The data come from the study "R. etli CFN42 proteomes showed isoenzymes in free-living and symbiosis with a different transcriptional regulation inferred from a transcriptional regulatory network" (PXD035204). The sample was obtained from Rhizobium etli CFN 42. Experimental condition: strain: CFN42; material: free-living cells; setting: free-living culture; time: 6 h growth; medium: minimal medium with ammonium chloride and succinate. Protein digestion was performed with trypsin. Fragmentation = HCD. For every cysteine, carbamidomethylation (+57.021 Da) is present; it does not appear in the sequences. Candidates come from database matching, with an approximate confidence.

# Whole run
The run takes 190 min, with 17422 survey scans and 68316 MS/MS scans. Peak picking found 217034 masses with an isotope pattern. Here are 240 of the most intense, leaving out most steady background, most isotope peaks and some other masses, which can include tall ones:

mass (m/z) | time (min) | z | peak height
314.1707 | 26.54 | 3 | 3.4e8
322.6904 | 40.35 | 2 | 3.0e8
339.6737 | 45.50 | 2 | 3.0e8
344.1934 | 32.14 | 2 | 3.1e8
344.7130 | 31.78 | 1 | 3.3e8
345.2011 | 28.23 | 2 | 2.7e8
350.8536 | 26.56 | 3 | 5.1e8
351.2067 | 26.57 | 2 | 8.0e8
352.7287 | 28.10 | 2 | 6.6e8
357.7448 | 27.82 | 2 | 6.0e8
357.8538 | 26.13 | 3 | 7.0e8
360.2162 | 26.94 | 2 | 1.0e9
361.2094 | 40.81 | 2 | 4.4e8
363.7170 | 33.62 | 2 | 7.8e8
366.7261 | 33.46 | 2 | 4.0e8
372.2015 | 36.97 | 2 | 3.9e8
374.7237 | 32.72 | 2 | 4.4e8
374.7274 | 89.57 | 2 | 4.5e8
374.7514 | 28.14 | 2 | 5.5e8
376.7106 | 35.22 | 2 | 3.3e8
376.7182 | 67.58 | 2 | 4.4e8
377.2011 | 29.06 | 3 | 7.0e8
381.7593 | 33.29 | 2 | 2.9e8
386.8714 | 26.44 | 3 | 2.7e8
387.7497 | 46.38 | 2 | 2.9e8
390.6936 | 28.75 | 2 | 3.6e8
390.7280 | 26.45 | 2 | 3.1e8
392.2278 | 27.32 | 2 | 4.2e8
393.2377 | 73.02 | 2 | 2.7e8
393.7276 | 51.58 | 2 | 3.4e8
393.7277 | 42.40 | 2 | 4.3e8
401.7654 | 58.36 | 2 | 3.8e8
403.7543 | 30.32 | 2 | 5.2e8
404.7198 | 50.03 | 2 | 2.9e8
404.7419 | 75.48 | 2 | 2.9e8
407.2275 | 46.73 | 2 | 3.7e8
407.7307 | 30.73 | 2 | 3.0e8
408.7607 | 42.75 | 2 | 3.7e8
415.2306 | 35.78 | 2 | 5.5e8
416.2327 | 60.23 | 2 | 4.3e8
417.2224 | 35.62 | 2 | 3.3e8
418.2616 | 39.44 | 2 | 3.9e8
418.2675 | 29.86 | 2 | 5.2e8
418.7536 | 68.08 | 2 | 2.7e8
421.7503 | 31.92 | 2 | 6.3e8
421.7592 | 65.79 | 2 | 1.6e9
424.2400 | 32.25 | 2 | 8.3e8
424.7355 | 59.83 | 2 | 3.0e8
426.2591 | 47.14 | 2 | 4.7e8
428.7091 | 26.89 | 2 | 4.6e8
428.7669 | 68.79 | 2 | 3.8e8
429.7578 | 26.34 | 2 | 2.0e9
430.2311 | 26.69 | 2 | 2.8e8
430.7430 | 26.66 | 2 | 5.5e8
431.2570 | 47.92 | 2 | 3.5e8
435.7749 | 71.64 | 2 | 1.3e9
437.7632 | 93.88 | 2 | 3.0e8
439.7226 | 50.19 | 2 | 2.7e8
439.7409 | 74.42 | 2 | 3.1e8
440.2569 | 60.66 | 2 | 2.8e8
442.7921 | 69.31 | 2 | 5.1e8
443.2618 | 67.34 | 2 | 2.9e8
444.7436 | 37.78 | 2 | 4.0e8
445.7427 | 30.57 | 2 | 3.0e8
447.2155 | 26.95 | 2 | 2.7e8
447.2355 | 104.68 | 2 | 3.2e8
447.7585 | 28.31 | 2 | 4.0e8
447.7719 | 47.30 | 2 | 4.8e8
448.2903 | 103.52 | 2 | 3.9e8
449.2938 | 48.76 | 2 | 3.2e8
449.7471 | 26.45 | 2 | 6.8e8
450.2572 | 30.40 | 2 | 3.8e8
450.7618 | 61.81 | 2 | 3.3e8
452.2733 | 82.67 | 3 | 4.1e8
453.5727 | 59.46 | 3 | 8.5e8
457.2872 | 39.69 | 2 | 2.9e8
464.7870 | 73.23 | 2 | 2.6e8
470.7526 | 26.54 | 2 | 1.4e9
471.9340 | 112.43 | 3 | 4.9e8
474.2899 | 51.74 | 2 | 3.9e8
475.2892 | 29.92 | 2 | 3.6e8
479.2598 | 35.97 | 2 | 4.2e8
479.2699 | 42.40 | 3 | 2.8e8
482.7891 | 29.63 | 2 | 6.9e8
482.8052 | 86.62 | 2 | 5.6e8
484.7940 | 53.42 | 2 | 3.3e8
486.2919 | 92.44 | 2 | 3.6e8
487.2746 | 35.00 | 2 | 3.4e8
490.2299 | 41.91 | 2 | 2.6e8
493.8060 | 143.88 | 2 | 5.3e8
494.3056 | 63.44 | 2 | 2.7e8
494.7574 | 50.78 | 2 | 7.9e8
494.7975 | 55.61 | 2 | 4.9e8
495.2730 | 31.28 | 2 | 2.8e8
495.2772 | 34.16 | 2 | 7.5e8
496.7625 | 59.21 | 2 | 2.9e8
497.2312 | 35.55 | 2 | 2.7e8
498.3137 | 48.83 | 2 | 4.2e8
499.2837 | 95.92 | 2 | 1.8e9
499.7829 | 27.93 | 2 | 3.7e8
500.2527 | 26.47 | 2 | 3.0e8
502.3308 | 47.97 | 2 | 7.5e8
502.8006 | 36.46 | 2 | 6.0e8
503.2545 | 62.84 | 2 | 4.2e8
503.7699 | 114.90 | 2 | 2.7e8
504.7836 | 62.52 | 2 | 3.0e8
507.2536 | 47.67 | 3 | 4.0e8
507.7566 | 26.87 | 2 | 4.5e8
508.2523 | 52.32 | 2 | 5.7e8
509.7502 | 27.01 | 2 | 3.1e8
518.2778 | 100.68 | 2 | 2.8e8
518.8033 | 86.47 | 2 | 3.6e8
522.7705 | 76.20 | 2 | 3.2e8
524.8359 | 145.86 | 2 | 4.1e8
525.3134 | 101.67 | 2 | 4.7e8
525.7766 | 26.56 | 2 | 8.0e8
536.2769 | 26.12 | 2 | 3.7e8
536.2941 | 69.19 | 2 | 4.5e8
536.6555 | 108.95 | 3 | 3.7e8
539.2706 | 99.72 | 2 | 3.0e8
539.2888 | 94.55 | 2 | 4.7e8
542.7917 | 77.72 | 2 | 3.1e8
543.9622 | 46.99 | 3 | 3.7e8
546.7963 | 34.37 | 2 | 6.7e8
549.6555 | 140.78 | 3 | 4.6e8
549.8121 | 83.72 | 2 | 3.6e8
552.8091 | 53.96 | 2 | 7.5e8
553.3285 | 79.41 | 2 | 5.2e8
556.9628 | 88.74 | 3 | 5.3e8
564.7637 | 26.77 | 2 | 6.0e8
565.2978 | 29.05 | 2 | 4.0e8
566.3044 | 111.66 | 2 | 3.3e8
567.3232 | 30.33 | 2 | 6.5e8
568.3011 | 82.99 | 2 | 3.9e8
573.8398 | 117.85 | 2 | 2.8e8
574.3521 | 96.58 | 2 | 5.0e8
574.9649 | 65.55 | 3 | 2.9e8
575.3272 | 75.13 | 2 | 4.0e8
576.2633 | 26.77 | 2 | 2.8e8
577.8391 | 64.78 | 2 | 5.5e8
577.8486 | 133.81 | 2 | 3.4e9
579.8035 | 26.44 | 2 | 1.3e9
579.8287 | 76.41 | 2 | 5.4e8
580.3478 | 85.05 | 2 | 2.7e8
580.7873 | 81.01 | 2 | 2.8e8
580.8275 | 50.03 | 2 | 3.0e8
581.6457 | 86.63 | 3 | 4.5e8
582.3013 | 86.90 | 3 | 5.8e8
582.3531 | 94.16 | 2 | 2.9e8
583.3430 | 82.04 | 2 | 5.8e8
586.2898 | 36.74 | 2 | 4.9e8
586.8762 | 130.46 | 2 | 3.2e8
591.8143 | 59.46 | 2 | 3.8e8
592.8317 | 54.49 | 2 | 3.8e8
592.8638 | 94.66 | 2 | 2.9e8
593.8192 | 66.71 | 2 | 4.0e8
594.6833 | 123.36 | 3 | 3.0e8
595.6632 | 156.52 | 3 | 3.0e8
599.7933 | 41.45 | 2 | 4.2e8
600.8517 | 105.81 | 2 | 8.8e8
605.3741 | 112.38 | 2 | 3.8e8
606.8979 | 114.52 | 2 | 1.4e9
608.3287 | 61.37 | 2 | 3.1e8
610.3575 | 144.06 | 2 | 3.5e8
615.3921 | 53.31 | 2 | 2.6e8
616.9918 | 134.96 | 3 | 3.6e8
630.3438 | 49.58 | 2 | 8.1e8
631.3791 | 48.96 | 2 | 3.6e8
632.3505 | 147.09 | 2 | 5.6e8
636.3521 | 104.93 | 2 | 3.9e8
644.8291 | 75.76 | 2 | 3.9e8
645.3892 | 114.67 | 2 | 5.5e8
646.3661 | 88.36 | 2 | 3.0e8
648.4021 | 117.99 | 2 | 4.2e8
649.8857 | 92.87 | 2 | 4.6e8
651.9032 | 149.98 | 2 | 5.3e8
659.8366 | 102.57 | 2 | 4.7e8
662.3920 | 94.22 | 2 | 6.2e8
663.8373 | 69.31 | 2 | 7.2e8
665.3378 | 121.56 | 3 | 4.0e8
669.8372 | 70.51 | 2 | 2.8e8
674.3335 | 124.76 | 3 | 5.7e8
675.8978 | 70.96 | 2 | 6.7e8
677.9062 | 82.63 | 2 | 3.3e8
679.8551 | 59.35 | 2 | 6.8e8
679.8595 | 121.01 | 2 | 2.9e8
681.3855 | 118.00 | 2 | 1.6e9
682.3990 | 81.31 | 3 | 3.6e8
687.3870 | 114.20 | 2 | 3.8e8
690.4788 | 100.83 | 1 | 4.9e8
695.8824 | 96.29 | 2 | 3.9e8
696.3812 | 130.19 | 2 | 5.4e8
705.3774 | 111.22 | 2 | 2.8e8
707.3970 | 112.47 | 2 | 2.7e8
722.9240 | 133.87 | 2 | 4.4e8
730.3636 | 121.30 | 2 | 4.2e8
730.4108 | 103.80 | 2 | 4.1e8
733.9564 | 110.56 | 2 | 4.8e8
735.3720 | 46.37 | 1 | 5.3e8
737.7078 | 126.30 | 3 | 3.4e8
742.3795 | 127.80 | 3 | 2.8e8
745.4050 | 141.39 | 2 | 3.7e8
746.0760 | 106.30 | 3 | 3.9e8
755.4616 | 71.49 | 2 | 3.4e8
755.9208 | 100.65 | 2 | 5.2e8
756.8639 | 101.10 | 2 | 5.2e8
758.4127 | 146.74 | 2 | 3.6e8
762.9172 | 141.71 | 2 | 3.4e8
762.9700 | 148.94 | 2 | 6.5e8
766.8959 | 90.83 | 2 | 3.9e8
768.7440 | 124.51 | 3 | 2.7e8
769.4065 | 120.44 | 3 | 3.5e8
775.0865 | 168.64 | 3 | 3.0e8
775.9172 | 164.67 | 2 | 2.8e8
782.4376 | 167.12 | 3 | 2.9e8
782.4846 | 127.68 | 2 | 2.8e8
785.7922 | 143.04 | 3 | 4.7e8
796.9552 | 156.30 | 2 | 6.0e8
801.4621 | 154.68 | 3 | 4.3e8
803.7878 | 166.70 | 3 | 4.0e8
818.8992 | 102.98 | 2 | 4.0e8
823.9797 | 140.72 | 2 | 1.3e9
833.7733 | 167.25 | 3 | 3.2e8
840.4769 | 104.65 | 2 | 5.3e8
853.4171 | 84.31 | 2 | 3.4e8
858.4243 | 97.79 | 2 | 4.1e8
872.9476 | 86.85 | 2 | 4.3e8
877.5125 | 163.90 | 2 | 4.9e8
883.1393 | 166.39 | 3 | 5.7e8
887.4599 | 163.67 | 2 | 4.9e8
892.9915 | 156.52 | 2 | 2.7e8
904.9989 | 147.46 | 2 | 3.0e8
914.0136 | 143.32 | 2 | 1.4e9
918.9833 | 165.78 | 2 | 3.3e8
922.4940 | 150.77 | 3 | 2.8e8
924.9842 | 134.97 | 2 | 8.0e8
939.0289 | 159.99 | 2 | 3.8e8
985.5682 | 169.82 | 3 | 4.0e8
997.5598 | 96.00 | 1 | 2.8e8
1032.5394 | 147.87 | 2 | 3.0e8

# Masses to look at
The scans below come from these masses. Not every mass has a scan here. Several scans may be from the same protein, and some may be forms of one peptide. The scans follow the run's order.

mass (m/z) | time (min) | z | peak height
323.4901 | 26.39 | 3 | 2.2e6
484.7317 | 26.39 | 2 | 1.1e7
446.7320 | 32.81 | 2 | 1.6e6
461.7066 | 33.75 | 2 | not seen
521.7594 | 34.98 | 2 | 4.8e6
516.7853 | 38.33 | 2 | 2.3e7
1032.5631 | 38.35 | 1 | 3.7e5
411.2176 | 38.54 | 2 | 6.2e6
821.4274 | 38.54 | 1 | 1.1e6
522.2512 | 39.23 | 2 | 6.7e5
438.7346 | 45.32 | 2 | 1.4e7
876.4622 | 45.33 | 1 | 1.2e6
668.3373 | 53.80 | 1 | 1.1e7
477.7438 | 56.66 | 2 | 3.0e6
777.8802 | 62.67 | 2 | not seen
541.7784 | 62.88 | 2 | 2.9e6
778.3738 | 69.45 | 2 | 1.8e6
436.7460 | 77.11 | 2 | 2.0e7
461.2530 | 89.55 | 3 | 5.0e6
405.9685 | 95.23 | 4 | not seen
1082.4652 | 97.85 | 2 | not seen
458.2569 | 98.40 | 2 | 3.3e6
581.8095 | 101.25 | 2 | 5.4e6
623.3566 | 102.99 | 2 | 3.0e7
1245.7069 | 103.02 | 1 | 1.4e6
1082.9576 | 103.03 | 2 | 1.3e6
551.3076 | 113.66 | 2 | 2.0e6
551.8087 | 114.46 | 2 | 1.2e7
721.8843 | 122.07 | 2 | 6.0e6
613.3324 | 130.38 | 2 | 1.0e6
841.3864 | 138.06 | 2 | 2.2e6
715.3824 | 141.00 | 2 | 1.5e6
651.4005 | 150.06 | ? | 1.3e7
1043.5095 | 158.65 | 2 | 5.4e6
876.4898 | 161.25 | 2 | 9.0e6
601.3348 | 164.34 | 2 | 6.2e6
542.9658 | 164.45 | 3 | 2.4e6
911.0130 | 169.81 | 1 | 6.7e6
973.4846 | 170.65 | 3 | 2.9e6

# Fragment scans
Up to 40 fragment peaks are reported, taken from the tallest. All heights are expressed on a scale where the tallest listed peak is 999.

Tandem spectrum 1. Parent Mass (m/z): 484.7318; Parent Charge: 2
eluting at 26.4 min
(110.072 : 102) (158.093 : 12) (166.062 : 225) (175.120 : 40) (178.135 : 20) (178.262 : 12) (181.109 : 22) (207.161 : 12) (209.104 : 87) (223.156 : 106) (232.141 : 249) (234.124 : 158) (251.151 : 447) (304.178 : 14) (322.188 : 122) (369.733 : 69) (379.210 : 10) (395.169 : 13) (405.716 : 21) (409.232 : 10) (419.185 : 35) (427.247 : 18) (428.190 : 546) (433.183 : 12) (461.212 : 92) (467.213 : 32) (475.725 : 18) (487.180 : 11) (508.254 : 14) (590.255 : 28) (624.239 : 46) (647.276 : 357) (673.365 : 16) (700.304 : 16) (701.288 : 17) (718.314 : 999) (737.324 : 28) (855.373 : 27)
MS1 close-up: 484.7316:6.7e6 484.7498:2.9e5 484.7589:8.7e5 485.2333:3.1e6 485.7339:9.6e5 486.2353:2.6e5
Marked peaks:
110.072 imm. H
158.093 y1-NH3
175.120 y1
181.109 int HA-CO
209.104 int HA
223.156 a2
232.141 y2
251.151 b2
304.178 b3-H2O
322.188 b3
379.210 b4
395.169 int HAGE
419.185 y9-H2O++
428.190 y9++
461.212 y5
475.725 prec-H2O++
508.254 b5
590.255 y6
647.276 y7
700.304 y8-H2O
701.288 y8-NH3
718.314 y8
737.324 b8
855.373 y9
Putative peptide: IHAGEGGDGR (very strong, 99%)
Protein: Metal-dependent phosphohydrolase protein (RHE_CH01397, Q2KAD6)

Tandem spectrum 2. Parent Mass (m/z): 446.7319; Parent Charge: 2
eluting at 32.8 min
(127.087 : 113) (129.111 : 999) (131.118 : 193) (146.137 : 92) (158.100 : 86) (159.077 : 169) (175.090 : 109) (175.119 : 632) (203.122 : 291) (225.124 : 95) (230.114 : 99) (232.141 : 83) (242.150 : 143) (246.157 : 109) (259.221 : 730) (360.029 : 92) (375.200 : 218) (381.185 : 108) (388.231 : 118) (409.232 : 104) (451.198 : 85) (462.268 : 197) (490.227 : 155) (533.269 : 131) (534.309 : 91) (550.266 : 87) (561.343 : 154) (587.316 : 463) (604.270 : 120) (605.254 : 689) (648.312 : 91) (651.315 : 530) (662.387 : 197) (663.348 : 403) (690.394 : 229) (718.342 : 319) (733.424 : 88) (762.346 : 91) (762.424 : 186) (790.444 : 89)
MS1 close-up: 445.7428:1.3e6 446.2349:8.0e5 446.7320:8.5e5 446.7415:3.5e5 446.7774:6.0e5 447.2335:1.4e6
Marked peaks:
175.119 y1
225.124 b2-NH3
242.150 b2
381.185 y6-H2O++
451.198 y3
550.266 y4
587.316 y5-CH4SO
651.315 y5
718.342 b6
762.346 y6-NH3
Putative peptide: LQTVM[+15.9949]ER (very strong, 98%)
Protein: ATP-dependent protease ATPase subunit HslU (hslU, Q2KE54)

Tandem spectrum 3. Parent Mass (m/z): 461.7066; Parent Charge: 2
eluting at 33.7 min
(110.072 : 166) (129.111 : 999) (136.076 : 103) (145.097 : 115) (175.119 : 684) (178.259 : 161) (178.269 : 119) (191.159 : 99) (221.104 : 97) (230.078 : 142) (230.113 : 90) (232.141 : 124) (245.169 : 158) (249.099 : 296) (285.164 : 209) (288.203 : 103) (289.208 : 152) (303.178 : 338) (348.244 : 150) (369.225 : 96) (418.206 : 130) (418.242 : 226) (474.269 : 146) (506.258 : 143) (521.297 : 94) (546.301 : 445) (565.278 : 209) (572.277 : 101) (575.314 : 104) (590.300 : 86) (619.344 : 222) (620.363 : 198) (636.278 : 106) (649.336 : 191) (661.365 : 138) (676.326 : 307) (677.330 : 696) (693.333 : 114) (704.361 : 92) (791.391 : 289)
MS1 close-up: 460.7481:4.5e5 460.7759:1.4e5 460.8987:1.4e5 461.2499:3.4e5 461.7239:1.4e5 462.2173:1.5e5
Marked peaks:
175.119 y1
230.078 b3
418.242 y4
546.301 y6
693.333 y7
Putative peptide: DGGM[+15.9949]GAGVSR (strong, 90%)
Protein: ATP-dependent protease ATPase subunit HslU (hslU, Q2KE54)

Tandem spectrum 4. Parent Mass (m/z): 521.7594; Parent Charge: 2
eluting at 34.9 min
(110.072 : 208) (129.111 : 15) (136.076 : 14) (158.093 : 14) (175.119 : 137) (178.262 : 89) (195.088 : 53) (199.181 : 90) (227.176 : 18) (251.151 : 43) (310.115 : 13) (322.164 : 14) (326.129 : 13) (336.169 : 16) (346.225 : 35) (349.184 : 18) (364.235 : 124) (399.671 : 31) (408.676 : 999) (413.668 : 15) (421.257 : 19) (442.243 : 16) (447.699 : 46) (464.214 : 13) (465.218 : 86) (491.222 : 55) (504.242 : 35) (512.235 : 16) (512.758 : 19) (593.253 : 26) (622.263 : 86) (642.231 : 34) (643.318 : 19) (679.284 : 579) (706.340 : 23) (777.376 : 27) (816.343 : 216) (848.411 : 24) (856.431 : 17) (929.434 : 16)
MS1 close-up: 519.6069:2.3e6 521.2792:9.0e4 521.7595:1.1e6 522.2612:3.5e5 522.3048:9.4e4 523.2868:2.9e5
Marked peaks:
110.072 imm. H
158.093 y1-NH3
175.119 y1
195.088 int HG
199.181 a2
227.176 b2
251.151 int LH
326.129 int HGM
346.225 b3-H2O
364.235 b3
399.671 y7-H2O++
408.676 y7++
421.257 b4
465.218 y8++
491.222 y4
512.758 prec-H2O++
622.263 y5
679.284 y6
816.343 y7
929.434 y8
Putative peptide: LLHGMSNDR (very strong, 99%)
Protein: Magnesium transporter MgtE (mgtE, Q2KAL9)

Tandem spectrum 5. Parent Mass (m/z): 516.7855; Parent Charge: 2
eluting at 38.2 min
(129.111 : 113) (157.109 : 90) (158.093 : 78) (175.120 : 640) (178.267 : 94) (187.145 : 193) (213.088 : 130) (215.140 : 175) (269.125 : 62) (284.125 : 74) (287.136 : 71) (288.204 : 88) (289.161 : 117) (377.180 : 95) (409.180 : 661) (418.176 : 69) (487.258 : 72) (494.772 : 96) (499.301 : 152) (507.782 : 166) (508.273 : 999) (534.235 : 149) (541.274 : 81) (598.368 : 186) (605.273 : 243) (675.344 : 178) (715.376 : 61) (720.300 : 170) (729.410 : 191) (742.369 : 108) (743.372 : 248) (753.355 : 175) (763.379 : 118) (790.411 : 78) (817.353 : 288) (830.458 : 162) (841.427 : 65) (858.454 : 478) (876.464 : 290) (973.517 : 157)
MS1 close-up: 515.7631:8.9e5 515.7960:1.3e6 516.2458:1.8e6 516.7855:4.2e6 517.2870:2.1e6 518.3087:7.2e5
Marked peaks:
157.109 y1-H2O
158.093 y1-NH3
175.120 y1
287.136 y2-NH3
418.176 y3-NH3
499.301 b4
507.782 prec-H2O++
508.273 prec-NH3++
598.368 b5
729.410 b6
763.379 y6
830.458 a7
841.427 b7-NH3
858.454 b7
876.464 y7
Putative peptide: RLQTVMER (very strong, 99%)
Protein: ATP-dependent protease ATPase subunit HslU (hslU, Q2KE54)

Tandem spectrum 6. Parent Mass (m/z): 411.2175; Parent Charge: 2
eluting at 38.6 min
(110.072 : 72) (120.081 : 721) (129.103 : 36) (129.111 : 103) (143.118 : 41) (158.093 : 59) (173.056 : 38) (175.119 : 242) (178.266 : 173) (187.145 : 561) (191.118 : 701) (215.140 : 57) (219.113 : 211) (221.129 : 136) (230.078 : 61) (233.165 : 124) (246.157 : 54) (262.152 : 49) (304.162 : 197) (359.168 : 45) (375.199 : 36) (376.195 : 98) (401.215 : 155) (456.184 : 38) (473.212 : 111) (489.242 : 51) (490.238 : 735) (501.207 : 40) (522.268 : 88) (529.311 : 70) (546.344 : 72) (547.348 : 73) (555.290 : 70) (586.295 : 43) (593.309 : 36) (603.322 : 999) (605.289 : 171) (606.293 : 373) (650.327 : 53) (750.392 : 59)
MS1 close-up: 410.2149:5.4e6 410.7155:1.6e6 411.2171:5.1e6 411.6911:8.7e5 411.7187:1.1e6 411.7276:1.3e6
Marked peaks:
120.081 imm. F
158.093 y1-NH3
175.119 y1
191.118 a2
219.113 b2
262.152 y2
359.168 y3-NH3
376.195 y3
473.212 y4-NH3
490.238 y4
586.295 y5-NH3
603.322 y5
750.392 y6
Putative peptide: AFINNSR (very strong, 99%)
Protein: Magnesium transporter MgtE (mgtE, Q2KAL9)

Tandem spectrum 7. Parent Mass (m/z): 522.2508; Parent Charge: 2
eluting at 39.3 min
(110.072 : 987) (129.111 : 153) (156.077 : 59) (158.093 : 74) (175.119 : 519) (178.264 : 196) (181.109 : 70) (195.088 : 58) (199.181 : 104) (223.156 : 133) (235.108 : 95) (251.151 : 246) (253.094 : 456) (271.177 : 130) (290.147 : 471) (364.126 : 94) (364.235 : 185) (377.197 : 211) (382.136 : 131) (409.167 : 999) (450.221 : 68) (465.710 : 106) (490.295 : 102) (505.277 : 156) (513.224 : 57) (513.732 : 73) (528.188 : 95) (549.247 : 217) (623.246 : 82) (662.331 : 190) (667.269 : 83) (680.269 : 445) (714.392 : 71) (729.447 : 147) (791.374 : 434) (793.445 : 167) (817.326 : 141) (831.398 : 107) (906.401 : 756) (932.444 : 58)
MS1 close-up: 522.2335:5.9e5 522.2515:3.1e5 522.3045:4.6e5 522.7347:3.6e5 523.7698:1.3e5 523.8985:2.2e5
Relative to scan 4, the neutral mass is about 0.98 Da heavier. Recurring here: that scan's b3 and y1. Shifted by that mass, divided by the ion's charge: scan 4's y5 to 623.246, y6 to 680.269, y7 to 817.326, y7++ to 409.167, y8++ to 465.710.
Marked peaks:
110.072 imm. H
158.093 y1-NH3
175.119 y1
195.088 int HG
199.181 a2
223.156 int LH-CO
251.151 int LH
290.147 y2
364.235 b3
409.167 y7++
465.710 y8++
623.246 y5
680.269 y6
817.326 y7
Putative peptide: LLHGMSN[+0.9840]DR (very strong, 99%)
Protein: Magnesium transporter MgtE (mgtE, Q2KAL9)

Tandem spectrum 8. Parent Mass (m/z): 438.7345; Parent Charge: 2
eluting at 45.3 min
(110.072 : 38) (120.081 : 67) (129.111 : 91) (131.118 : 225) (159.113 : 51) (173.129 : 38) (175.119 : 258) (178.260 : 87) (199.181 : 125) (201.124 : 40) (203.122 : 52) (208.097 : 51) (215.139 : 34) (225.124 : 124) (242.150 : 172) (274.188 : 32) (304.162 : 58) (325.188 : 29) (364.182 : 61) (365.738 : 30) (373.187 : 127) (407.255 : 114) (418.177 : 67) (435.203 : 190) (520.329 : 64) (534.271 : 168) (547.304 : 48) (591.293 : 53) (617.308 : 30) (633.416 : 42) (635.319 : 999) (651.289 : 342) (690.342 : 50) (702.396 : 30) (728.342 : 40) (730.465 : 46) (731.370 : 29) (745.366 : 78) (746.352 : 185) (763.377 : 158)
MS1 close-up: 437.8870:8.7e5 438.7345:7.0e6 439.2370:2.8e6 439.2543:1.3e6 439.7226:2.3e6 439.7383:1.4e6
Compared with scan 2, the neutral mass is about 15.99 Da lighter. Shared peaks include that scan's b2 and y1. Moved by the same mass: that scan's y3 to 435.203, y4 to 534.271, y5 to 635.319.
Marked peaks:
173.129 int TV-CO
175.119 y1
201.124 int TV
225.124 b2-NH3
242.150 b2
304.162 y2
325.188 b3-H2O
373.187 y6-H2O++
418.177 y3-NH3
435.203 y3
534.271 y4
617.308 y5-H2O
635.319 y5
745.366 y6-H2O
746.352 y6-NH3
763.377 y6
Putative peptide: LQTVMER (very strong, 99%)
Protein: ATP-dependent protease ATPase subunit HslU (hslU, Q2KE54)

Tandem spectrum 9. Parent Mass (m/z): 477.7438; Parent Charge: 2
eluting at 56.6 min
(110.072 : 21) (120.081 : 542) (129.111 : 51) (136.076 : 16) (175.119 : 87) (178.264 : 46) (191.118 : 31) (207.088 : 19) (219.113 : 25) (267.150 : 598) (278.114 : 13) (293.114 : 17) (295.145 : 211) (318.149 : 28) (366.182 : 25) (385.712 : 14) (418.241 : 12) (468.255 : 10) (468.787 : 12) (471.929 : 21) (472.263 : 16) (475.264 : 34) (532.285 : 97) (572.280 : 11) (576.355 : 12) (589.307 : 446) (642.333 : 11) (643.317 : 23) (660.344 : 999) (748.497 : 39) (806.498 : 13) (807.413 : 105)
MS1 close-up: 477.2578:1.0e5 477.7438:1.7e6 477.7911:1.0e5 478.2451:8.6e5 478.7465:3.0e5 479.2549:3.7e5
Marked peaks:
120.081 imm. F
175.119 y1
191.118 int FA-CO
219.113 int FA
267.150 a2
295.145 b2
366.182 b3
418.241 y4
475.264 y5
532.285 y6
572.280 y7-NH3
589.307 y7
642.333 y8-H2O
643.317 y8-NH3
660.344 y8
807.413 y9
Putative peptide: FFAGGGGSVR (very strong, 99%)
Protein: Outer membrane protein, protective antigen (RHE_CH03848, Q2K3J1)

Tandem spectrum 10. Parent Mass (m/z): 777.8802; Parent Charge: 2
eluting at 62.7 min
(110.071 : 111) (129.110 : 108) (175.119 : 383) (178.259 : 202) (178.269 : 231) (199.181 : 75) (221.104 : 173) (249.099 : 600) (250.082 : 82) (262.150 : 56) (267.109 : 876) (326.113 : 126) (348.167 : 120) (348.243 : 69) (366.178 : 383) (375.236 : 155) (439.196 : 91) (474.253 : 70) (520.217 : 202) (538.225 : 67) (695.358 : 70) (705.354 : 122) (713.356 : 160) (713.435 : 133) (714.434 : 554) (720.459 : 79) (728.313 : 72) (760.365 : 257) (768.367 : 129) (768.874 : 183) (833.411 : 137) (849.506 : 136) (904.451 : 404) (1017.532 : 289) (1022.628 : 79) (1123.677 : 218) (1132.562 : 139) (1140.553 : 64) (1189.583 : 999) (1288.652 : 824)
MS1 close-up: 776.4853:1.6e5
Marked peaks:
110.071 imm. H
175.119 y1
249.099 b2-H2O
262.150 y2
267.109 b2
348.167 b3-H2O
366.178 b3
375.236 y3
520.217 b5-H2O
538.225 b5
705.354 y6
713.356 y13++
768.874 prec-H2O++
833.411 y7
904.451 y8
1017.532 y9
1132.562 y10
1189.583 y11
1288.652 y12
Putative peptide: EHVGDLAQNTDLSR (very strong, 99%)
Protein: ATP-dependent protease ATPase subunit HslU (hslU, Q2KE54)

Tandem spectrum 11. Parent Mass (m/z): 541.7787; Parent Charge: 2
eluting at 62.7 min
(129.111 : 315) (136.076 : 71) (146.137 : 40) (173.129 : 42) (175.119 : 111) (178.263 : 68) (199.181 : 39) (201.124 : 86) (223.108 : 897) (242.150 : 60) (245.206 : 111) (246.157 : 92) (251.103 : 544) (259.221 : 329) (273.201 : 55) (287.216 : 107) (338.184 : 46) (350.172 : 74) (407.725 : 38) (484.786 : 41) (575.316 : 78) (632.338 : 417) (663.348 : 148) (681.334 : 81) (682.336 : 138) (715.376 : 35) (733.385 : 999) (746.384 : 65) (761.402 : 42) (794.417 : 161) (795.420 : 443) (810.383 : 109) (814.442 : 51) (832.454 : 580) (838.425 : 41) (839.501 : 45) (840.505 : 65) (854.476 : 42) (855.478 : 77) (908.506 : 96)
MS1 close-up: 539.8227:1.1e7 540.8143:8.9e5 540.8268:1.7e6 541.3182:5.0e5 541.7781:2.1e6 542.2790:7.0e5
Marked peaks:
136.076 imm. Y
173.129 int VT-CO
175.119 y1
201.124 int VT
223.108 a2
246.157 y2
251.103 b2
350.172 b3
407.725 y8-H2O++
575.316 y5
632.338 y6
715.376 y7-H2O
733.385 y7
814.442 y8-H2O
832.454 y8
Putative peptide: SYVTGSLEAR (very strong, 99%)
Protein: Outer membrane protein, protective antigen (RHE_CH03848, Q2K3J1)

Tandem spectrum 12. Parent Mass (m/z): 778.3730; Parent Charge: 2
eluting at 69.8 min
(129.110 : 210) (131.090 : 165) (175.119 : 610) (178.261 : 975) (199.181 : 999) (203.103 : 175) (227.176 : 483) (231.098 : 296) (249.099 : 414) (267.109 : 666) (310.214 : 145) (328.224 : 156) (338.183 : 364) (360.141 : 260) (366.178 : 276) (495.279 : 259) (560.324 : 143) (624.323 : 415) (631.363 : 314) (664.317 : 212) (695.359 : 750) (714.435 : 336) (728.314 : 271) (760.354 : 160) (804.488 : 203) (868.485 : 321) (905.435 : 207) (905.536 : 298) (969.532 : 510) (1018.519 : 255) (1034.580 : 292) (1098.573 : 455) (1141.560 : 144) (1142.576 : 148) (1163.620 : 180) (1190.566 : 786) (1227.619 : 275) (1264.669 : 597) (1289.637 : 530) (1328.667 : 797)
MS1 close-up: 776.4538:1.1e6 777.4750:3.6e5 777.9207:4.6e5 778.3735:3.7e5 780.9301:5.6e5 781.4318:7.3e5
Marked peaks:
175.119 y1
249.099 b2-H2O
267.109 b2
338.183 a3
366.178 b3
905.435 y8
1018.519 y9
1190.566 y11
1289.637 y12
Putative peptide: EHVGDLAQ[+0.9840]NTDLSR (weak, 50%); alternatively EHVGDLAQN[+0.9840]TDLSR (very weak, 30%)
Protein: ATP-dependent protease ATPase subunit HslU (hslU, Q2KE54), if the peptide is right

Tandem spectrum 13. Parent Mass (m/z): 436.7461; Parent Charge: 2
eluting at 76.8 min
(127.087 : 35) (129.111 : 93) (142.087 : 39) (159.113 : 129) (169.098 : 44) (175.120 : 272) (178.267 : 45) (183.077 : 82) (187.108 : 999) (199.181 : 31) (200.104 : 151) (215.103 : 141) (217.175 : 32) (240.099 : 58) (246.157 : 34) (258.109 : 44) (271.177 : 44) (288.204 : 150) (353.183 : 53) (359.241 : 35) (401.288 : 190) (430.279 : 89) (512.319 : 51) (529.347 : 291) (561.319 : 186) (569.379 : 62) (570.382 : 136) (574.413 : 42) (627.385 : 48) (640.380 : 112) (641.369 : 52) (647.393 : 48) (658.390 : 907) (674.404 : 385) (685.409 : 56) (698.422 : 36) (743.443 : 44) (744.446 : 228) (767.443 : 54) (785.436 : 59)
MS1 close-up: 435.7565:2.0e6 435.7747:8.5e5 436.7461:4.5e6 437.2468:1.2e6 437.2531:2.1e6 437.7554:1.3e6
Marked peaks:
175.120 y1
187.108 a2
215.103 b2
240.099 int EQ-H2O
258.109 int EQ
271.177 y2-NH3
288.204 y2
401.288 y3
512.319 y4-NH3
529.347 y4
640.380 y5-H2O
641.369 y5-NH3
658.390 y5
Putative peptide: DVEQIIR (moderate, 80%); alternatively DVEQLLR (very weak, 20%)
Protein: ATP-dependent protease ATPase subunit HslU (hslU, Q2KE54)
Likely interfering peptide: AQLMALAR, charge 2, m/z 437.25; its peaks: b2 200.104, y2 246.157, y3 359.241, y4 430.279, y5 561.319, y6 674.404

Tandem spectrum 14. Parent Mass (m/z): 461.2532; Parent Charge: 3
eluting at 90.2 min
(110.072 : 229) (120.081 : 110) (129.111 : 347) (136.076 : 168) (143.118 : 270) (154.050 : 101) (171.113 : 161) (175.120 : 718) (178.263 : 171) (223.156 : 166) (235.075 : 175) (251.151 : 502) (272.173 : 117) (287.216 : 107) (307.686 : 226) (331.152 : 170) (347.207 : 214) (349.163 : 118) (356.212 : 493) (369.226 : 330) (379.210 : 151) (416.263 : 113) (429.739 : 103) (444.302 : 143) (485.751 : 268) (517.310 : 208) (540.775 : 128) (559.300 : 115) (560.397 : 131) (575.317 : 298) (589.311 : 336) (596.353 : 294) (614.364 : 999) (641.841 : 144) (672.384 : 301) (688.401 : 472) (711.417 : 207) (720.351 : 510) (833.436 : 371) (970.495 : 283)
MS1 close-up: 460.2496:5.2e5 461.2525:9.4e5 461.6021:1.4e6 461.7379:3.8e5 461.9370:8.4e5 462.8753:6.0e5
Marked peaks:
110.072 imm. H
136.076 imm. Y
143.118 a2
171.113 b2
175.120 y1
272.173 y2
369.226 y3
379.210 int IQH
485.751 y8++
589.311 y5
641.841 y11++
720.351 y6
833.436 y7
970.495 y8
Putative peptide: VAIQHLMGYPPR (very strong, 99%)
Protein: Magnesium transporter MgtE (mgtE, Q2KAL9)
Likely interfering peptide: NPHLPLPPTAVAR, charge 3, m/z 461.60; its peaks: b3 349.163, y4 416.263, y5 517.310, b5 559.300, y6 614.364, b6 672.384, y7 711.417

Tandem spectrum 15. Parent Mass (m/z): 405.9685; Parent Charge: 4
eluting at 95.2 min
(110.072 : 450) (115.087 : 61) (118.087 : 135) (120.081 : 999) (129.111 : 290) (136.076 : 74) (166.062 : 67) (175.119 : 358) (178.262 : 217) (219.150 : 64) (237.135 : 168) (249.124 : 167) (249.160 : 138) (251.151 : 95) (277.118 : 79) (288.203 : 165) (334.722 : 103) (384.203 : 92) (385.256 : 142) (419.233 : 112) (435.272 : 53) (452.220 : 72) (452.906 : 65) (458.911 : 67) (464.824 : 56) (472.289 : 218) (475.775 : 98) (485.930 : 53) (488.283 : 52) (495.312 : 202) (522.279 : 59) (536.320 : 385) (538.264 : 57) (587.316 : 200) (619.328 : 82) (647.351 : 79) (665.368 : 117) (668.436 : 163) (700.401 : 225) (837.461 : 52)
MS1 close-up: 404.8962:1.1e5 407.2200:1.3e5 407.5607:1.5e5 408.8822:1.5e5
Marked peaks:
110.072 imm. H
120.081 imm. F
175.119 y1
219.150 a2
237.135 int VH
251.151 int LH
288.203 y2
384.203 b3
385.256 y3
419.233 y7++
458.911 y12+++
472.289 y4
475.775 y8++
587.316 y5
619.328 y11++
700.401 y6
837.461 y7
Putative peptide: FVHTADLHLDSPLR (very strong, 99%)
Protein: Serine/threonine-specific protein phosphatase protein (RHE_PB00083, Q2K211)

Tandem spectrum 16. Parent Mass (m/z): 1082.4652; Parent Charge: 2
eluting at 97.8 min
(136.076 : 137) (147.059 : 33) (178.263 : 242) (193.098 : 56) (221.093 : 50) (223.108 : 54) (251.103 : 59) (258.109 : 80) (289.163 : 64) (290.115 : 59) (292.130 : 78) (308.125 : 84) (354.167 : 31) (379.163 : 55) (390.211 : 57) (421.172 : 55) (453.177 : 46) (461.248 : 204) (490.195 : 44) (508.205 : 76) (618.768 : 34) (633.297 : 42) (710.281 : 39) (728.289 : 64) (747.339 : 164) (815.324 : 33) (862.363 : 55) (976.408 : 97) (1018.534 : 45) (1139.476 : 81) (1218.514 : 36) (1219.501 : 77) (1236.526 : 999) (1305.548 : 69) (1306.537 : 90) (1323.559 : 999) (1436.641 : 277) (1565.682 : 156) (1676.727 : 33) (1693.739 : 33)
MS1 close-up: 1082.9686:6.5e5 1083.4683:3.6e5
Marked peaks:
136.076 imm. Y
193.098 a2
221.093 b2
223.108 int YS-CO
251.103 int YS
258.109 int QE
289.163 y3
290.115 b3-H2O
292.130 int YQ
308.125 b3
379.163 int SYQ
390.211 y4
421.172 int YQE
453.177 b4-H2O
461.248 y5
490.195 int PYND
508.205 int SYQE
618.768 y12++
633.297 y7
710.281 b6-H2O
728.289 b6
747.339 y8
862.363 y9
976.408 y10
1139.476 y11
1218.514 y12-H2O
1219.501 y12-NH3
1236.526 y12
1305.548 y13-H2O
1306.537 y13-NH3
1323.559 y13
1436.641 y14
1565.682 y15
1676.727 y16-NH3
1693.739 y16
Putative peptide: GYSYQEISPYNDNGDATGGR (very strong, 99%)
Protein: Outer membrane protein, protective antigen (RHE_CH03848, Q2K3J1)

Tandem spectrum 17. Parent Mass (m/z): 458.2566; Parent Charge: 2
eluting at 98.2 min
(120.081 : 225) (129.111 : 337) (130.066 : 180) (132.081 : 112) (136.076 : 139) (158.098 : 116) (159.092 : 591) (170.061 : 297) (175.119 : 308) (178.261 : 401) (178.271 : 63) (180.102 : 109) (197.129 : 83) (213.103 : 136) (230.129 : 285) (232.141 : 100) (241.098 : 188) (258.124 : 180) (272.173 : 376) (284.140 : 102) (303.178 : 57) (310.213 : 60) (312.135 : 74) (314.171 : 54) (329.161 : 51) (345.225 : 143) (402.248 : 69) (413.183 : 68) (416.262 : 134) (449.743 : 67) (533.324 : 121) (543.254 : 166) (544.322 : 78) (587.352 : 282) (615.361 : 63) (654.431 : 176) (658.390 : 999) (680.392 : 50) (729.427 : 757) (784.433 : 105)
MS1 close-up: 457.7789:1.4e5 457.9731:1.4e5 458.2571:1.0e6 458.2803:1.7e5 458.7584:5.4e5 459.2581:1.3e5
Marked peaks:
159.092 imm. W
175.119 y1
230.129 a2
232.141 y2
258.124 b2
314.171 int AEL
329.161 b3
345.225 y3
449.743 prec-NH3++
587.352 y5
658.390 y6
729.427 y7
Putative peptide: WAAELIGR (very strong, 99%)
Protein: Hypothetical conserved protein (RHE_CH00598, Q2KCM2)

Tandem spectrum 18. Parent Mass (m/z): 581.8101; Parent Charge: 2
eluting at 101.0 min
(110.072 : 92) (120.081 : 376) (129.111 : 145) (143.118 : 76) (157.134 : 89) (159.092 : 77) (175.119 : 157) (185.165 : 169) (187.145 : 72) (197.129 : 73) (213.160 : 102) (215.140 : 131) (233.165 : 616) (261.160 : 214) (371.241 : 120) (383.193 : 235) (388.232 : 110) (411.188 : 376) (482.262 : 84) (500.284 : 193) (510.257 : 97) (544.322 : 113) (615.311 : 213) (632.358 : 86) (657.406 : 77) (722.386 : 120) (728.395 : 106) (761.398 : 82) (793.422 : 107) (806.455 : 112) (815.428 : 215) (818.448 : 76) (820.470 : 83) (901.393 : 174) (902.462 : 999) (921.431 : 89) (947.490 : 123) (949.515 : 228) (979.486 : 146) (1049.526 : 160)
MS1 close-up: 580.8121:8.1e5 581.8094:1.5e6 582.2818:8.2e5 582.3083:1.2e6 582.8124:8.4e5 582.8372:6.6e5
Marked peaks:
120.081 imm. F
175.119 y1
197.129 int PV
233.165 a2
261.160 b2
371.241 y3
500.284 y4
615.311 y5
728.395 y6
815.428 y7
902.462 y8
1049.526 y9
Putative peptide: LFSSLDEPVR (very strong, 99%)
Protein: Magnesium transporter MgtE (mgtE, Q2KAL9)

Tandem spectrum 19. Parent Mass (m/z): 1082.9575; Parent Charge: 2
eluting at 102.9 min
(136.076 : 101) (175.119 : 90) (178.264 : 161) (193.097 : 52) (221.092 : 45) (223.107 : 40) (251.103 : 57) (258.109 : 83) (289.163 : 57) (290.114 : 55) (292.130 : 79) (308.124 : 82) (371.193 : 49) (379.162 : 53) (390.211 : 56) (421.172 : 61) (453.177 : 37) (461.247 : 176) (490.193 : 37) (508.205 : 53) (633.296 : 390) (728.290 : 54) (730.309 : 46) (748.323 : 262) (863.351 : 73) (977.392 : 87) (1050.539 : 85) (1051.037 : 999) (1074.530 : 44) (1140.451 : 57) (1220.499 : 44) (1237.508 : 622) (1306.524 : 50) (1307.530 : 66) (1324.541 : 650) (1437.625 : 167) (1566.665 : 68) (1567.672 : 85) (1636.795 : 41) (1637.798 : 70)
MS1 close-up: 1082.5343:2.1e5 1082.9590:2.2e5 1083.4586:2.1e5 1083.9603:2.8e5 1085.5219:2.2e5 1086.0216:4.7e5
Compared with scan 16, this peptide measures about 0.98 Da heavier. Shared peaks include that scan's b2, b3, b6, y3, y4, y5 and y7. Shifted by that mass: scan 16's y8 to 748.323, y9 to 863.351, y10 to 977.392, y11 to 1140.451, y12 to 1237.508.
Marked peaks:
136.076 imm. Y
175.119 y1
193.097 a2
221.092 b2
223.107 int YS-CO
251.103 int YS
258.109 int QE
289.163 y3
290.114 b3-H2O
292.130 int YQ
308.124 b3
371.193 int QEI
379.162 int SYQ
390.211 y4
421.172 int YQE
453.177 b4-H2O
461.247 y5
490.193 int PYND
508.205 int SYQE
633.296 y7
728.290 b6
730.309 y8-H2O
748.323 y8
863.351 y9
977.392 y10
1140.451 y11
1237.508 y12
1306.524 y13-H2O
1307.530 y13-H2O iso1
1324.541 y13
1437.625 y14
1566.665 y15
1567.672 y15 iso1
Putative peptide: GYSYQEISPYNDN[+0.9840]GDATGGR (very strong, 99%)
Protein: Outer membrane protein, protective antigen (RHE_CH03848, Q2K3J1)

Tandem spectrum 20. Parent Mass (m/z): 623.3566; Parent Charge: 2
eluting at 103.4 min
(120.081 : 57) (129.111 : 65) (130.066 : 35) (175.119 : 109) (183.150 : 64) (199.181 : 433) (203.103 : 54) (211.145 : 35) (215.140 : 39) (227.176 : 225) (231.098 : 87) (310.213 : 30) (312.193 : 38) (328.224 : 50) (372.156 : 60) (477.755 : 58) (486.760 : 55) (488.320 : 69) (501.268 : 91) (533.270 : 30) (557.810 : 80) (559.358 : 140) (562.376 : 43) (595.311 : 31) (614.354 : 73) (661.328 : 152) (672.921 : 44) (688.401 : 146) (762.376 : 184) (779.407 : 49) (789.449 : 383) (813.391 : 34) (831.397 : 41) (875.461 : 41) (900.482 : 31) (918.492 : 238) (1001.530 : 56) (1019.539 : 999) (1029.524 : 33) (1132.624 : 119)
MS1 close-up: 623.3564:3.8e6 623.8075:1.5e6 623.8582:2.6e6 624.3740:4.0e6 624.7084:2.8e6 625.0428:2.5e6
Marked peaks:
175.119 y1
199.181 a2
203.103 int TE-CO
215.140 int LT
227.176 b2
231.098 int TE
310.213 b3-H2O
328.224 b3
488.320 y4
501.268 y9-H2O++
557.810 y10-H2O++
559.358 y5
614.354 prec-H2O++
688.401 y6
789.449 y7
900.482 y8-H2O
918.492 y8
1001.530 y9-H2O
1019.539 y9
1132.624 y10
Putative peptide: ILTETEASLIR (very strong, 99%)
Protein: ATP-dependent protease ATPase subunit HslU (hslU, Q2KE54)

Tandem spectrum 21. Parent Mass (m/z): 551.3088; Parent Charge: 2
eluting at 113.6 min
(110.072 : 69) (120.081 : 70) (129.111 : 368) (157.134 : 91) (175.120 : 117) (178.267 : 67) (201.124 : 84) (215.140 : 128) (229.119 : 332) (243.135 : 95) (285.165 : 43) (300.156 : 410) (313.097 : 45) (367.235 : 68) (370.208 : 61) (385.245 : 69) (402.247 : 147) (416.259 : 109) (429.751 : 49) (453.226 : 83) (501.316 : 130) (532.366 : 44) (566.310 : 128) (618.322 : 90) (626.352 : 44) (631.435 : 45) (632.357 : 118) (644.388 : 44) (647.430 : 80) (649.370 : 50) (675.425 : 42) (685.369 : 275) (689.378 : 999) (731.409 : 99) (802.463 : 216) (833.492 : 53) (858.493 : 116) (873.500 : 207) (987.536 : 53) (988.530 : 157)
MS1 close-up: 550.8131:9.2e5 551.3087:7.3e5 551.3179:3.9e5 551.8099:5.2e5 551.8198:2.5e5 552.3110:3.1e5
Marked peaks:
175.120 y1
201.124 a2
229.119 b2
300.156 b3
402.247 y4
501.316 y5
632.357 y6
689.378 y7
802.463 y8
873.500 y9
988.530 y10
Putative peptide: LDAIGMVGVAR (very strong, 99%)
Protein: Metal-dependent phosphohydrolase protein (RHE_CH01397, Q2KAD6)

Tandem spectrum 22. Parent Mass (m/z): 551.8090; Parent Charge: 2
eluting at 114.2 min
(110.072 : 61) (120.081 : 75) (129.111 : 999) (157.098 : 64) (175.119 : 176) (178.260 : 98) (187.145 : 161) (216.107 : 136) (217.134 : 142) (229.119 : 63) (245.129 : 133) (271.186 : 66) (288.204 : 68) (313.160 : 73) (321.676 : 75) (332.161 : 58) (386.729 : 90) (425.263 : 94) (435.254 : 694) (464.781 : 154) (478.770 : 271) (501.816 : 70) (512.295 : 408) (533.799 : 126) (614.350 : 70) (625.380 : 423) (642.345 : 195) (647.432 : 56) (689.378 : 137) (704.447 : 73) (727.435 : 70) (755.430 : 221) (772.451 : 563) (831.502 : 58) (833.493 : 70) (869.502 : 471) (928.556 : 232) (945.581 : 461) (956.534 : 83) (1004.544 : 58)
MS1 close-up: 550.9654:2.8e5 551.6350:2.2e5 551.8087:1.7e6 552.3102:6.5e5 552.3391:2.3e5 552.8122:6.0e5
Marked peaks:
175.119 y1
229.119 b2
689.378 y7
Putative peptide: LDAIGMVGVAR selected as M+1 (weak, 45%); alternatively FPSRQQALR (very weak, 5%)
Protein: Metal-dependent phosphohydrolase protein (RHE_CH01397, Q2KAD6), if the peptide is right

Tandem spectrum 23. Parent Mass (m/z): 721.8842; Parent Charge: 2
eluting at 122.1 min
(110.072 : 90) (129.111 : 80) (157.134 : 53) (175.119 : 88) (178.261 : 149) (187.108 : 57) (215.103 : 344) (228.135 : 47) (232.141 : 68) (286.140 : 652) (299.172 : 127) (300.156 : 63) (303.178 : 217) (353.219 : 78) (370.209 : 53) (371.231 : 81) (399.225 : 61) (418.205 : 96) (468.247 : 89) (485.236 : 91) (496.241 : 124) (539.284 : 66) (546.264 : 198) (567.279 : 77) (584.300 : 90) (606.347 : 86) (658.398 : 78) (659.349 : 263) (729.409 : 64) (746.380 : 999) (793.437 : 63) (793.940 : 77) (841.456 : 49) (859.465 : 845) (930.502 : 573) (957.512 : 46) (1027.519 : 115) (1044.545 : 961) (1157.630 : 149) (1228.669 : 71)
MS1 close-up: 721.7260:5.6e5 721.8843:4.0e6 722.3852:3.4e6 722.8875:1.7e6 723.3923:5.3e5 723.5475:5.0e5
Marked peaks:
175.119 y1
187.108 a2
215.103 b2
228.135 int LN
232.141 y2
286.140 b3
299.172 int ALN
300.156 int DAL
303.178 y3
370.209 int ALNA
371.231 a4
399.225 b4
418.205 y4
496.241 b5-NH3
546.264 y5
567.279 b6-NH3
584.300 b6
659.349 y6
746.380 y7
841.456 y8-H2O
859.465 y8
930.502 y9
1027.519 y10-NH3
1044.545 y10
1157.630 y11
1228.669 y12
Putative peptide: VDALNALSIQDAGR (very strong, 98%)
Protein: Magnesium transporter MgtE (mgtE, Q2KAL9)

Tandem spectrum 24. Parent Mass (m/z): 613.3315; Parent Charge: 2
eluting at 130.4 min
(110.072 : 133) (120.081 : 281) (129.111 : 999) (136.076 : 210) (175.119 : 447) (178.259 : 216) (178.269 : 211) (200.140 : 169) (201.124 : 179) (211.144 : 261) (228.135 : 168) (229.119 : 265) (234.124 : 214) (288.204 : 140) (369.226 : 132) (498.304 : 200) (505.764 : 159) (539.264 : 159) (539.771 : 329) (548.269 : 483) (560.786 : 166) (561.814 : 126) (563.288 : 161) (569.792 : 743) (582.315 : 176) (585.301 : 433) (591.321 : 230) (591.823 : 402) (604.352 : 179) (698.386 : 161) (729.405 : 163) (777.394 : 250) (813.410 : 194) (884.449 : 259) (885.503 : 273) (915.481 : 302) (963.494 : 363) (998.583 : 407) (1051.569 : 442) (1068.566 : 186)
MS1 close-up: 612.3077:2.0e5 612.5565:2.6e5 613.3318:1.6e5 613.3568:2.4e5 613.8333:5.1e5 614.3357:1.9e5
Marked peaks:
175.119 y1
201.124 a2
229.119 b2
585.301 y5
698.386 y6
813.410 y7
884.449 y8
Putative peptide: DLLADLPPESR (strong, 90%)
Protein: Serine/threonine-specific protein phosphatase protein (RHE_PB00083, Q2K211)

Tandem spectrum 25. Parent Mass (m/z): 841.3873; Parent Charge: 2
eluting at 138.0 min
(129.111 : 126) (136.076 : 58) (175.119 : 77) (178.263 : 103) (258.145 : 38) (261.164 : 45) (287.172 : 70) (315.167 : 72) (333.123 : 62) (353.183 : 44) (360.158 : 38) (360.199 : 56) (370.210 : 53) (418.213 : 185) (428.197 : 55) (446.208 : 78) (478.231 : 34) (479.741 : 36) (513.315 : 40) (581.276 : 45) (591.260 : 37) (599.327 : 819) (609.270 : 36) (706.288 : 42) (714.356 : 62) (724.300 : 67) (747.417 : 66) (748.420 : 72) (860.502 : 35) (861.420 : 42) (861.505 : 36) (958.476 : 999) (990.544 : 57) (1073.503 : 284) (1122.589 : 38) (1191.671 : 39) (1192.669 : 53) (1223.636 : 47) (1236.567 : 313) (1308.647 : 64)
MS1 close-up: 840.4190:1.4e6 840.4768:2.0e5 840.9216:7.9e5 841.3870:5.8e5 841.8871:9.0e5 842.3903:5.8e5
Marked peaks:
136.076 imm. Y
175.119 y1
258.145 int SGL
315.167 int GSGL
333.123 b4
360.158 int DPF
360.199 y3
418.213 a5
428.197 b5-H2O
446.208 b5
479.741 y9++
581.276 a6
591.260 b6-H2O
599.327 y6
609.270 b6
706.288 b7-H2O
714.356 y7
724.300 b7
861.420 y8
958.476 y9
1073.503 y10
1236.567 y11
Putative peptide: MGSGLYDPFDPAAANR (very strong, 99%)
Protein: Metal-dependent phosphohydrolase protein (RHE_CH01397, Q2KAD6)

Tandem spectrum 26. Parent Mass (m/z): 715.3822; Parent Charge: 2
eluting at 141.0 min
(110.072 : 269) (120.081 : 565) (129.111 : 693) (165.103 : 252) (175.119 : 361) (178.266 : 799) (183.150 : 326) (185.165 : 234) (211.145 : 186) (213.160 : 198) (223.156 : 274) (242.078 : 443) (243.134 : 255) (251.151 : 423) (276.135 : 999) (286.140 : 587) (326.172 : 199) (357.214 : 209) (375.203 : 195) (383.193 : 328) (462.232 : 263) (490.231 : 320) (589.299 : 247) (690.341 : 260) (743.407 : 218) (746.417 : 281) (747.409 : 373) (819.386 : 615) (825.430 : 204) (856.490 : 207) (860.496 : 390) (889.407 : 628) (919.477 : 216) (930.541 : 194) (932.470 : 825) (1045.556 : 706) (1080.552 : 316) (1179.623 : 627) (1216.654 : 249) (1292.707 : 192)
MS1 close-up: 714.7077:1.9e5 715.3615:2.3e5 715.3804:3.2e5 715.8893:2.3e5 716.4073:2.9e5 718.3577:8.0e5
Marked peaks:
175.119 y1
286.140 b3
462.232 y4
690.341 y6
819.386 y7
932.470 y8
1045.556 y9
Putative peptide: VADVLLELDGETR (very strong, 99%)
Protein: Magnesium transporter MgtE (mgtE, Q2KAL9)

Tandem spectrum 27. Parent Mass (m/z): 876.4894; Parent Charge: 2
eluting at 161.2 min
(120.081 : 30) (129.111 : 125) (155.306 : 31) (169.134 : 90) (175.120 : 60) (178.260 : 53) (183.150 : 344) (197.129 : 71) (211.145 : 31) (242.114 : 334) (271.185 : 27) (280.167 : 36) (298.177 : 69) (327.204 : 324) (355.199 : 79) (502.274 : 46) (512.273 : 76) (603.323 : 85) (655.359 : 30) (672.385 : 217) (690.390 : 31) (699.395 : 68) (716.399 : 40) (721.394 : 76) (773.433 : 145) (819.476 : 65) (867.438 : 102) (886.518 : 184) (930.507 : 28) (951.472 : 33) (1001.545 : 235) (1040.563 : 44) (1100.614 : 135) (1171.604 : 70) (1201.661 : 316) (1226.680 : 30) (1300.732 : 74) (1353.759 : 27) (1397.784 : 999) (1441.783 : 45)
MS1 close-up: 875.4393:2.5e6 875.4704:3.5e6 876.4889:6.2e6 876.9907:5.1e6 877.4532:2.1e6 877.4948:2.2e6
Marked peaks:
120.081 imm. F
169.134 int PV-CO
175.120 y1
183.150 int PI-CO
197.129 int PV
211.145 int PI
242.114 b3
280.167 int PVT-H2O
298.177 int PVT
327.204 a4
355.199 b4
512.273 int PVTVD
655.359 y6-NH3
672.385 y6
690.390 y13-H2O++
699.395 y13++
773.433 y7
886.518 y8
1001.545 y9
1100.614 y10
1201.661 y11
1300.732 y12
1397.784 y13
Putative peptide: SGPIPVTVDITPGPVFR (very strong, 99%)
Protein: Outer membrane protein, protective antigen (RHE_CH03848, Q2K3J1)

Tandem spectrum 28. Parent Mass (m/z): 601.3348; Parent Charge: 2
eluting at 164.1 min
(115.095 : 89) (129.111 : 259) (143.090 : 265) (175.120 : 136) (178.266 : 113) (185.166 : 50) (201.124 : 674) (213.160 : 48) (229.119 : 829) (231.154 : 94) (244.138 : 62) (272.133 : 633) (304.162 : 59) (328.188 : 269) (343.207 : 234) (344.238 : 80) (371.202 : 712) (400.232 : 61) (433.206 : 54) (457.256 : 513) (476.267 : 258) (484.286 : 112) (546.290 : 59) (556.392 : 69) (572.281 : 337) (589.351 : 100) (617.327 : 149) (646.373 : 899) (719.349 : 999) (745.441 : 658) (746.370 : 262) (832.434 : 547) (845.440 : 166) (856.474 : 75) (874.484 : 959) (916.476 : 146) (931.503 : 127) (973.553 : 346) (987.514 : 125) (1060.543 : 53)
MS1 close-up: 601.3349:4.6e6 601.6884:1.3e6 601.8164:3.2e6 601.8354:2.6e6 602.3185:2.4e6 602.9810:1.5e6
Marked peaks:
175.120 y1
185.166 int LV-CO
201.124 a2
213.160 int LV
229.119 b2
328.188 b3
476.267 y4
589.351 y5
646.373 y6
745.441 y7
856.474 y8-H2O
874.484 y8
973.553 y9
Putative peptide: DLVEVGIGLMR (very strong, 99%)
Protein: ATP-dependent protease ATPase subunit HslU (hslU, Q2KE54)

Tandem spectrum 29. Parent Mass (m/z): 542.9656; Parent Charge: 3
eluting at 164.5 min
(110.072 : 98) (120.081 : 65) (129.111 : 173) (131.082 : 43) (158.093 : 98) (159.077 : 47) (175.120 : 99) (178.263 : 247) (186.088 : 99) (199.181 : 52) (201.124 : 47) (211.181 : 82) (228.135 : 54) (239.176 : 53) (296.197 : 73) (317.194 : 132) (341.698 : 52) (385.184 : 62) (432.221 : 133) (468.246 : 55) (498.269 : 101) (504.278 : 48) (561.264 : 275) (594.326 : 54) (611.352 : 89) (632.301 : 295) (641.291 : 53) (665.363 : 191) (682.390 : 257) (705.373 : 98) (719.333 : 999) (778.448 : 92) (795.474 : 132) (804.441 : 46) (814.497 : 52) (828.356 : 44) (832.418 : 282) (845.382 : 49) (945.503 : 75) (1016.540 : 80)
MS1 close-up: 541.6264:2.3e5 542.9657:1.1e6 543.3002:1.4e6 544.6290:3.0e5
Marked peaks:
131.082 int SA-CO
158.093 a2
159.077 int SA
175.120 y1
186.088 b2
201.124 int IS
317.194 y3
385.184 b4
432.221 y4
498.269 b5
561.264 y5
594.326 b6-NH3
611.352 b6
632.301 y6
665.363 b7-NH3
682.390 b7
719.333 y7
778.448 b8-NH3
795.474 b8
832.418 y8
945.503 y9
1016.540 y10
Putative peptide: NAAQILALISAEDAAR (weak, 60%); alternatively NAAQILALLSAEDAAR (very weak, 35%)
Protein: Magnesium transporter MgtE (mgtE, Q2KAL9)

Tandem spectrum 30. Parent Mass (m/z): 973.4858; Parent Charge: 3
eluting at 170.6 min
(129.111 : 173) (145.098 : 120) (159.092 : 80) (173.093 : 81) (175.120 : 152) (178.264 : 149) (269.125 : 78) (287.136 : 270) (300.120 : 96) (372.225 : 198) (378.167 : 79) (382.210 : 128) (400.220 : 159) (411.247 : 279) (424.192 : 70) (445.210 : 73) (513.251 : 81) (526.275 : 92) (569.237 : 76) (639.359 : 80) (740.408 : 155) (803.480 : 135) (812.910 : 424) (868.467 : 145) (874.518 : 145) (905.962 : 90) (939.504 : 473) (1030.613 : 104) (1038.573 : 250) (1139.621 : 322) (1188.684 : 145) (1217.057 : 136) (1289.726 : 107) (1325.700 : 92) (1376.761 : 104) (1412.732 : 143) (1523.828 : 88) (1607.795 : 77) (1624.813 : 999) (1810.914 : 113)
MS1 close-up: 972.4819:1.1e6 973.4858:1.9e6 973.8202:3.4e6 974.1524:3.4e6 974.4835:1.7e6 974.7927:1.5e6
Marked peaks:
145.098 a2
159.092 imm. W
173.093 b2
175.120 y1
269.125 b4-H2O
287.136 b4
300.120 int PDS
372.225 a5
378.167 int TEF
382.210 b5-H2O
400.220 b5
411.247 y3
513.251 b6-H2O
526.275 y4
639.359 y5
740.408 y6
812.910 y14++
868.467 y7
905.962 y16++
939.504 y8
1038.573 y9
1139.621 y10
1325.700 y11
1412.732 y12
1607.795 y14-NH3
1624.813 y14
1810.914 y16
Putative peptide: TAGGIMTTEFVSVPDSWTVAQTLDHVR (very strong, 99%)
Protein: Magnesium transporter MgtE (mgtE, Q2KAL9)

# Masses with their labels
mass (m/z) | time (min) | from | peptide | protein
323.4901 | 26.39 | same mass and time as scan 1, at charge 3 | IHAGEGGDGR | Metal-dependent phosphohydrolase protein (Q2KAD6)
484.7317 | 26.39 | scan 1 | IHAGEGGDGR | Metal-dependent phosphohydrolase protein (Q2KAD6)
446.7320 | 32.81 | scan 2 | LQTVM[+15.9949]ER | hslU
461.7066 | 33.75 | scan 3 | DGGM[+15.9949]GAGVSR | hslU
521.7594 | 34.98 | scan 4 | LLHGMSNDR | mgtE
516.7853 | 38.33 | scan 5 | RLQTVMER | hslU
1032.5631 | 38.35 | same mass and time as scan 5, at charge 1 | RLQTVMER | hslU
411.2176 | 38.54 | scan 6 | AFINNSR | mgtE
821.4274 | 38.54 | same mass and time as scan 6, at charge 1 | AFINNSR | mgtE
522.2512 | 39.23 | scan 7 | LLHGMSN[+0.9840]DR | mgtE
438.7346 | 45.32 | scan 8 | LQTVMER | hslU
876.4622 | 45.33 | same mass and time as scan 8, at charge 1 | LQTVMER | hslU
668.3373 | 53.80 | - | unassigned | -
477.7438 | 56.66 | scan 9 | FFAGGGGSVR | Outer membrane protein, protective antigen (Q2K3J1)
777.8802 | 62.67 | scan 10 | EHVGDLAQNTDLSR | hslU
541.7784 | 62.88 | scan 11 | SYVTGSLEAR | Outer membrane protein, protective antigen (Q2K3J1)
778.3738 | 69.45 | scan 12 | EHVGDLAQ[+0.9840]NTDLSR (only a guess) | hslU, if the peptide is right
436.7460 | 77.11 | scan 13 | DVEQIIR (I or L uncertain) | hslU
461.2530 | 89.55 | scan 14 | VAIQHLMGYPPR | mgtE
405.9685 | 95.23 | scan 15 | FVHTADLHLDSPLR | Serine/threonine-specific protein phosphatase protein (Q2K211)
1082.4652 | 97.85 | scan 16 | GYSYQEISPYNDNGDATGGR | Outer membrane protein, protective antigen (Q2K3J1)
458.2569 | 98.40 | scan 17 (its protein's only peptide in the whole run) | WAAELIGR | Hypothetical conserved protein (Q2KCM2) (rests on one peptide)
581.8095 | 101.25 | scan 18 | LFSSLDEPVR | mgtE
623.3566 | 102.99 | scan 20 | ILTETEASLIR | hslU
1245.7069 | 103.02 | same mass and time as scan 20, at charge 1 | ILTETEASLIR | hslU
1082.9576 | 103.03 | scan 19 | GYSYQEISPYNDN[+0.9840]GDATGGR | Outer membrane protein, protective antigen (Q2K3J1)
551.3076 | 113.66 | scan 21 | LDAIGMVGVAR | Metal-dependent phosphohydrolase protein (Q2KAD6)
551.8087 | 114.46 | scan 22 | LDAIGMVGVAR selected as M+1 (only a guess) | Metal-dependent phosphohydrolase protein (Q2KAD6), if the peptide is right
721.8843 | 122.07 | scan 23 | VDALNALSIQDAGR | mgtE
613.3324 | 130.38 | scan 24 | DLLADLPPESR | Serine/threonine-specific protein phosphatase protein (Q2K211)
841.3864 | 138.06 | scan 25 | MGSGLYDPFDPAAANR | Metal-dependent phosphohydrolase protein (Q2KAD6)
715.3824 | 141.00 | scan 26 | VADVLLELDGETR | mgtE
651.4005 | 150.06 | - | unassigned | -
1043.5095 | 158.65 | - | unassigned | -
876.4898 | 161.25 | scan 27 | SGPIPVTVDITPGPVFR | Outer membrane protein, protective antigen (Q2K3J1)
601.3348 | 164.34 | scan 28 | DLVEVGIGLMR | hslU
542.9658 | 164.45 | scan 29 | NAAQILALISAEDAAR (I or L uncertain) | mgtE
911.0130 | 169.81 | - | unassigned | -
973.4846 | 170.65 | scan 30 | TAGGIMTTEFVSVPDSWTVAQTLDHVR | mgtE

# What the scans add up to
- Scans 1, 21 and 25: 3 peptides of Metal-dependent phosphohydrolase protein (RHE_CH01397, Q2KAD6). These scans cover residues 44-53, 131-141 and 149-164 of its 214 residues. Scan 22 may belong here too.
- Scans 2, 3, 5, 8, 10, 13, 20 and 28: 7 peptides of ATP-dependent protease ATPase subunit HslU (hslU, Q2KE54). These scans cover residues 95-112, 257-266, 335-345, 386-393 and 419-432 of its 435 residues. Scan 12 may belong here too.
- Scans 4, 6, 7, 14, 18, 23, 26, 29 and 30: 8 peptides of Magnesium transporter MgtE (mgtE, Q2KAL9). These scans cover residues 16-22, 30-43, 64-101 and 104-152 of its 457 residues.
- Scans 9, 11, 16, 19 and 27: 4 peptides of Outer membrane protein, protective antigen (RHE_CH03848, Q2K3J1). These scans cover residues 128-144 and 511-550 of its 623 residues.
- Scans 15 and 24: 2 peptides of Serine/threonine-specific protein phosphatase protein (RHE_PB00083, Q2K211). These scans cover residues 70-83 and 440-450 of its 487 residues.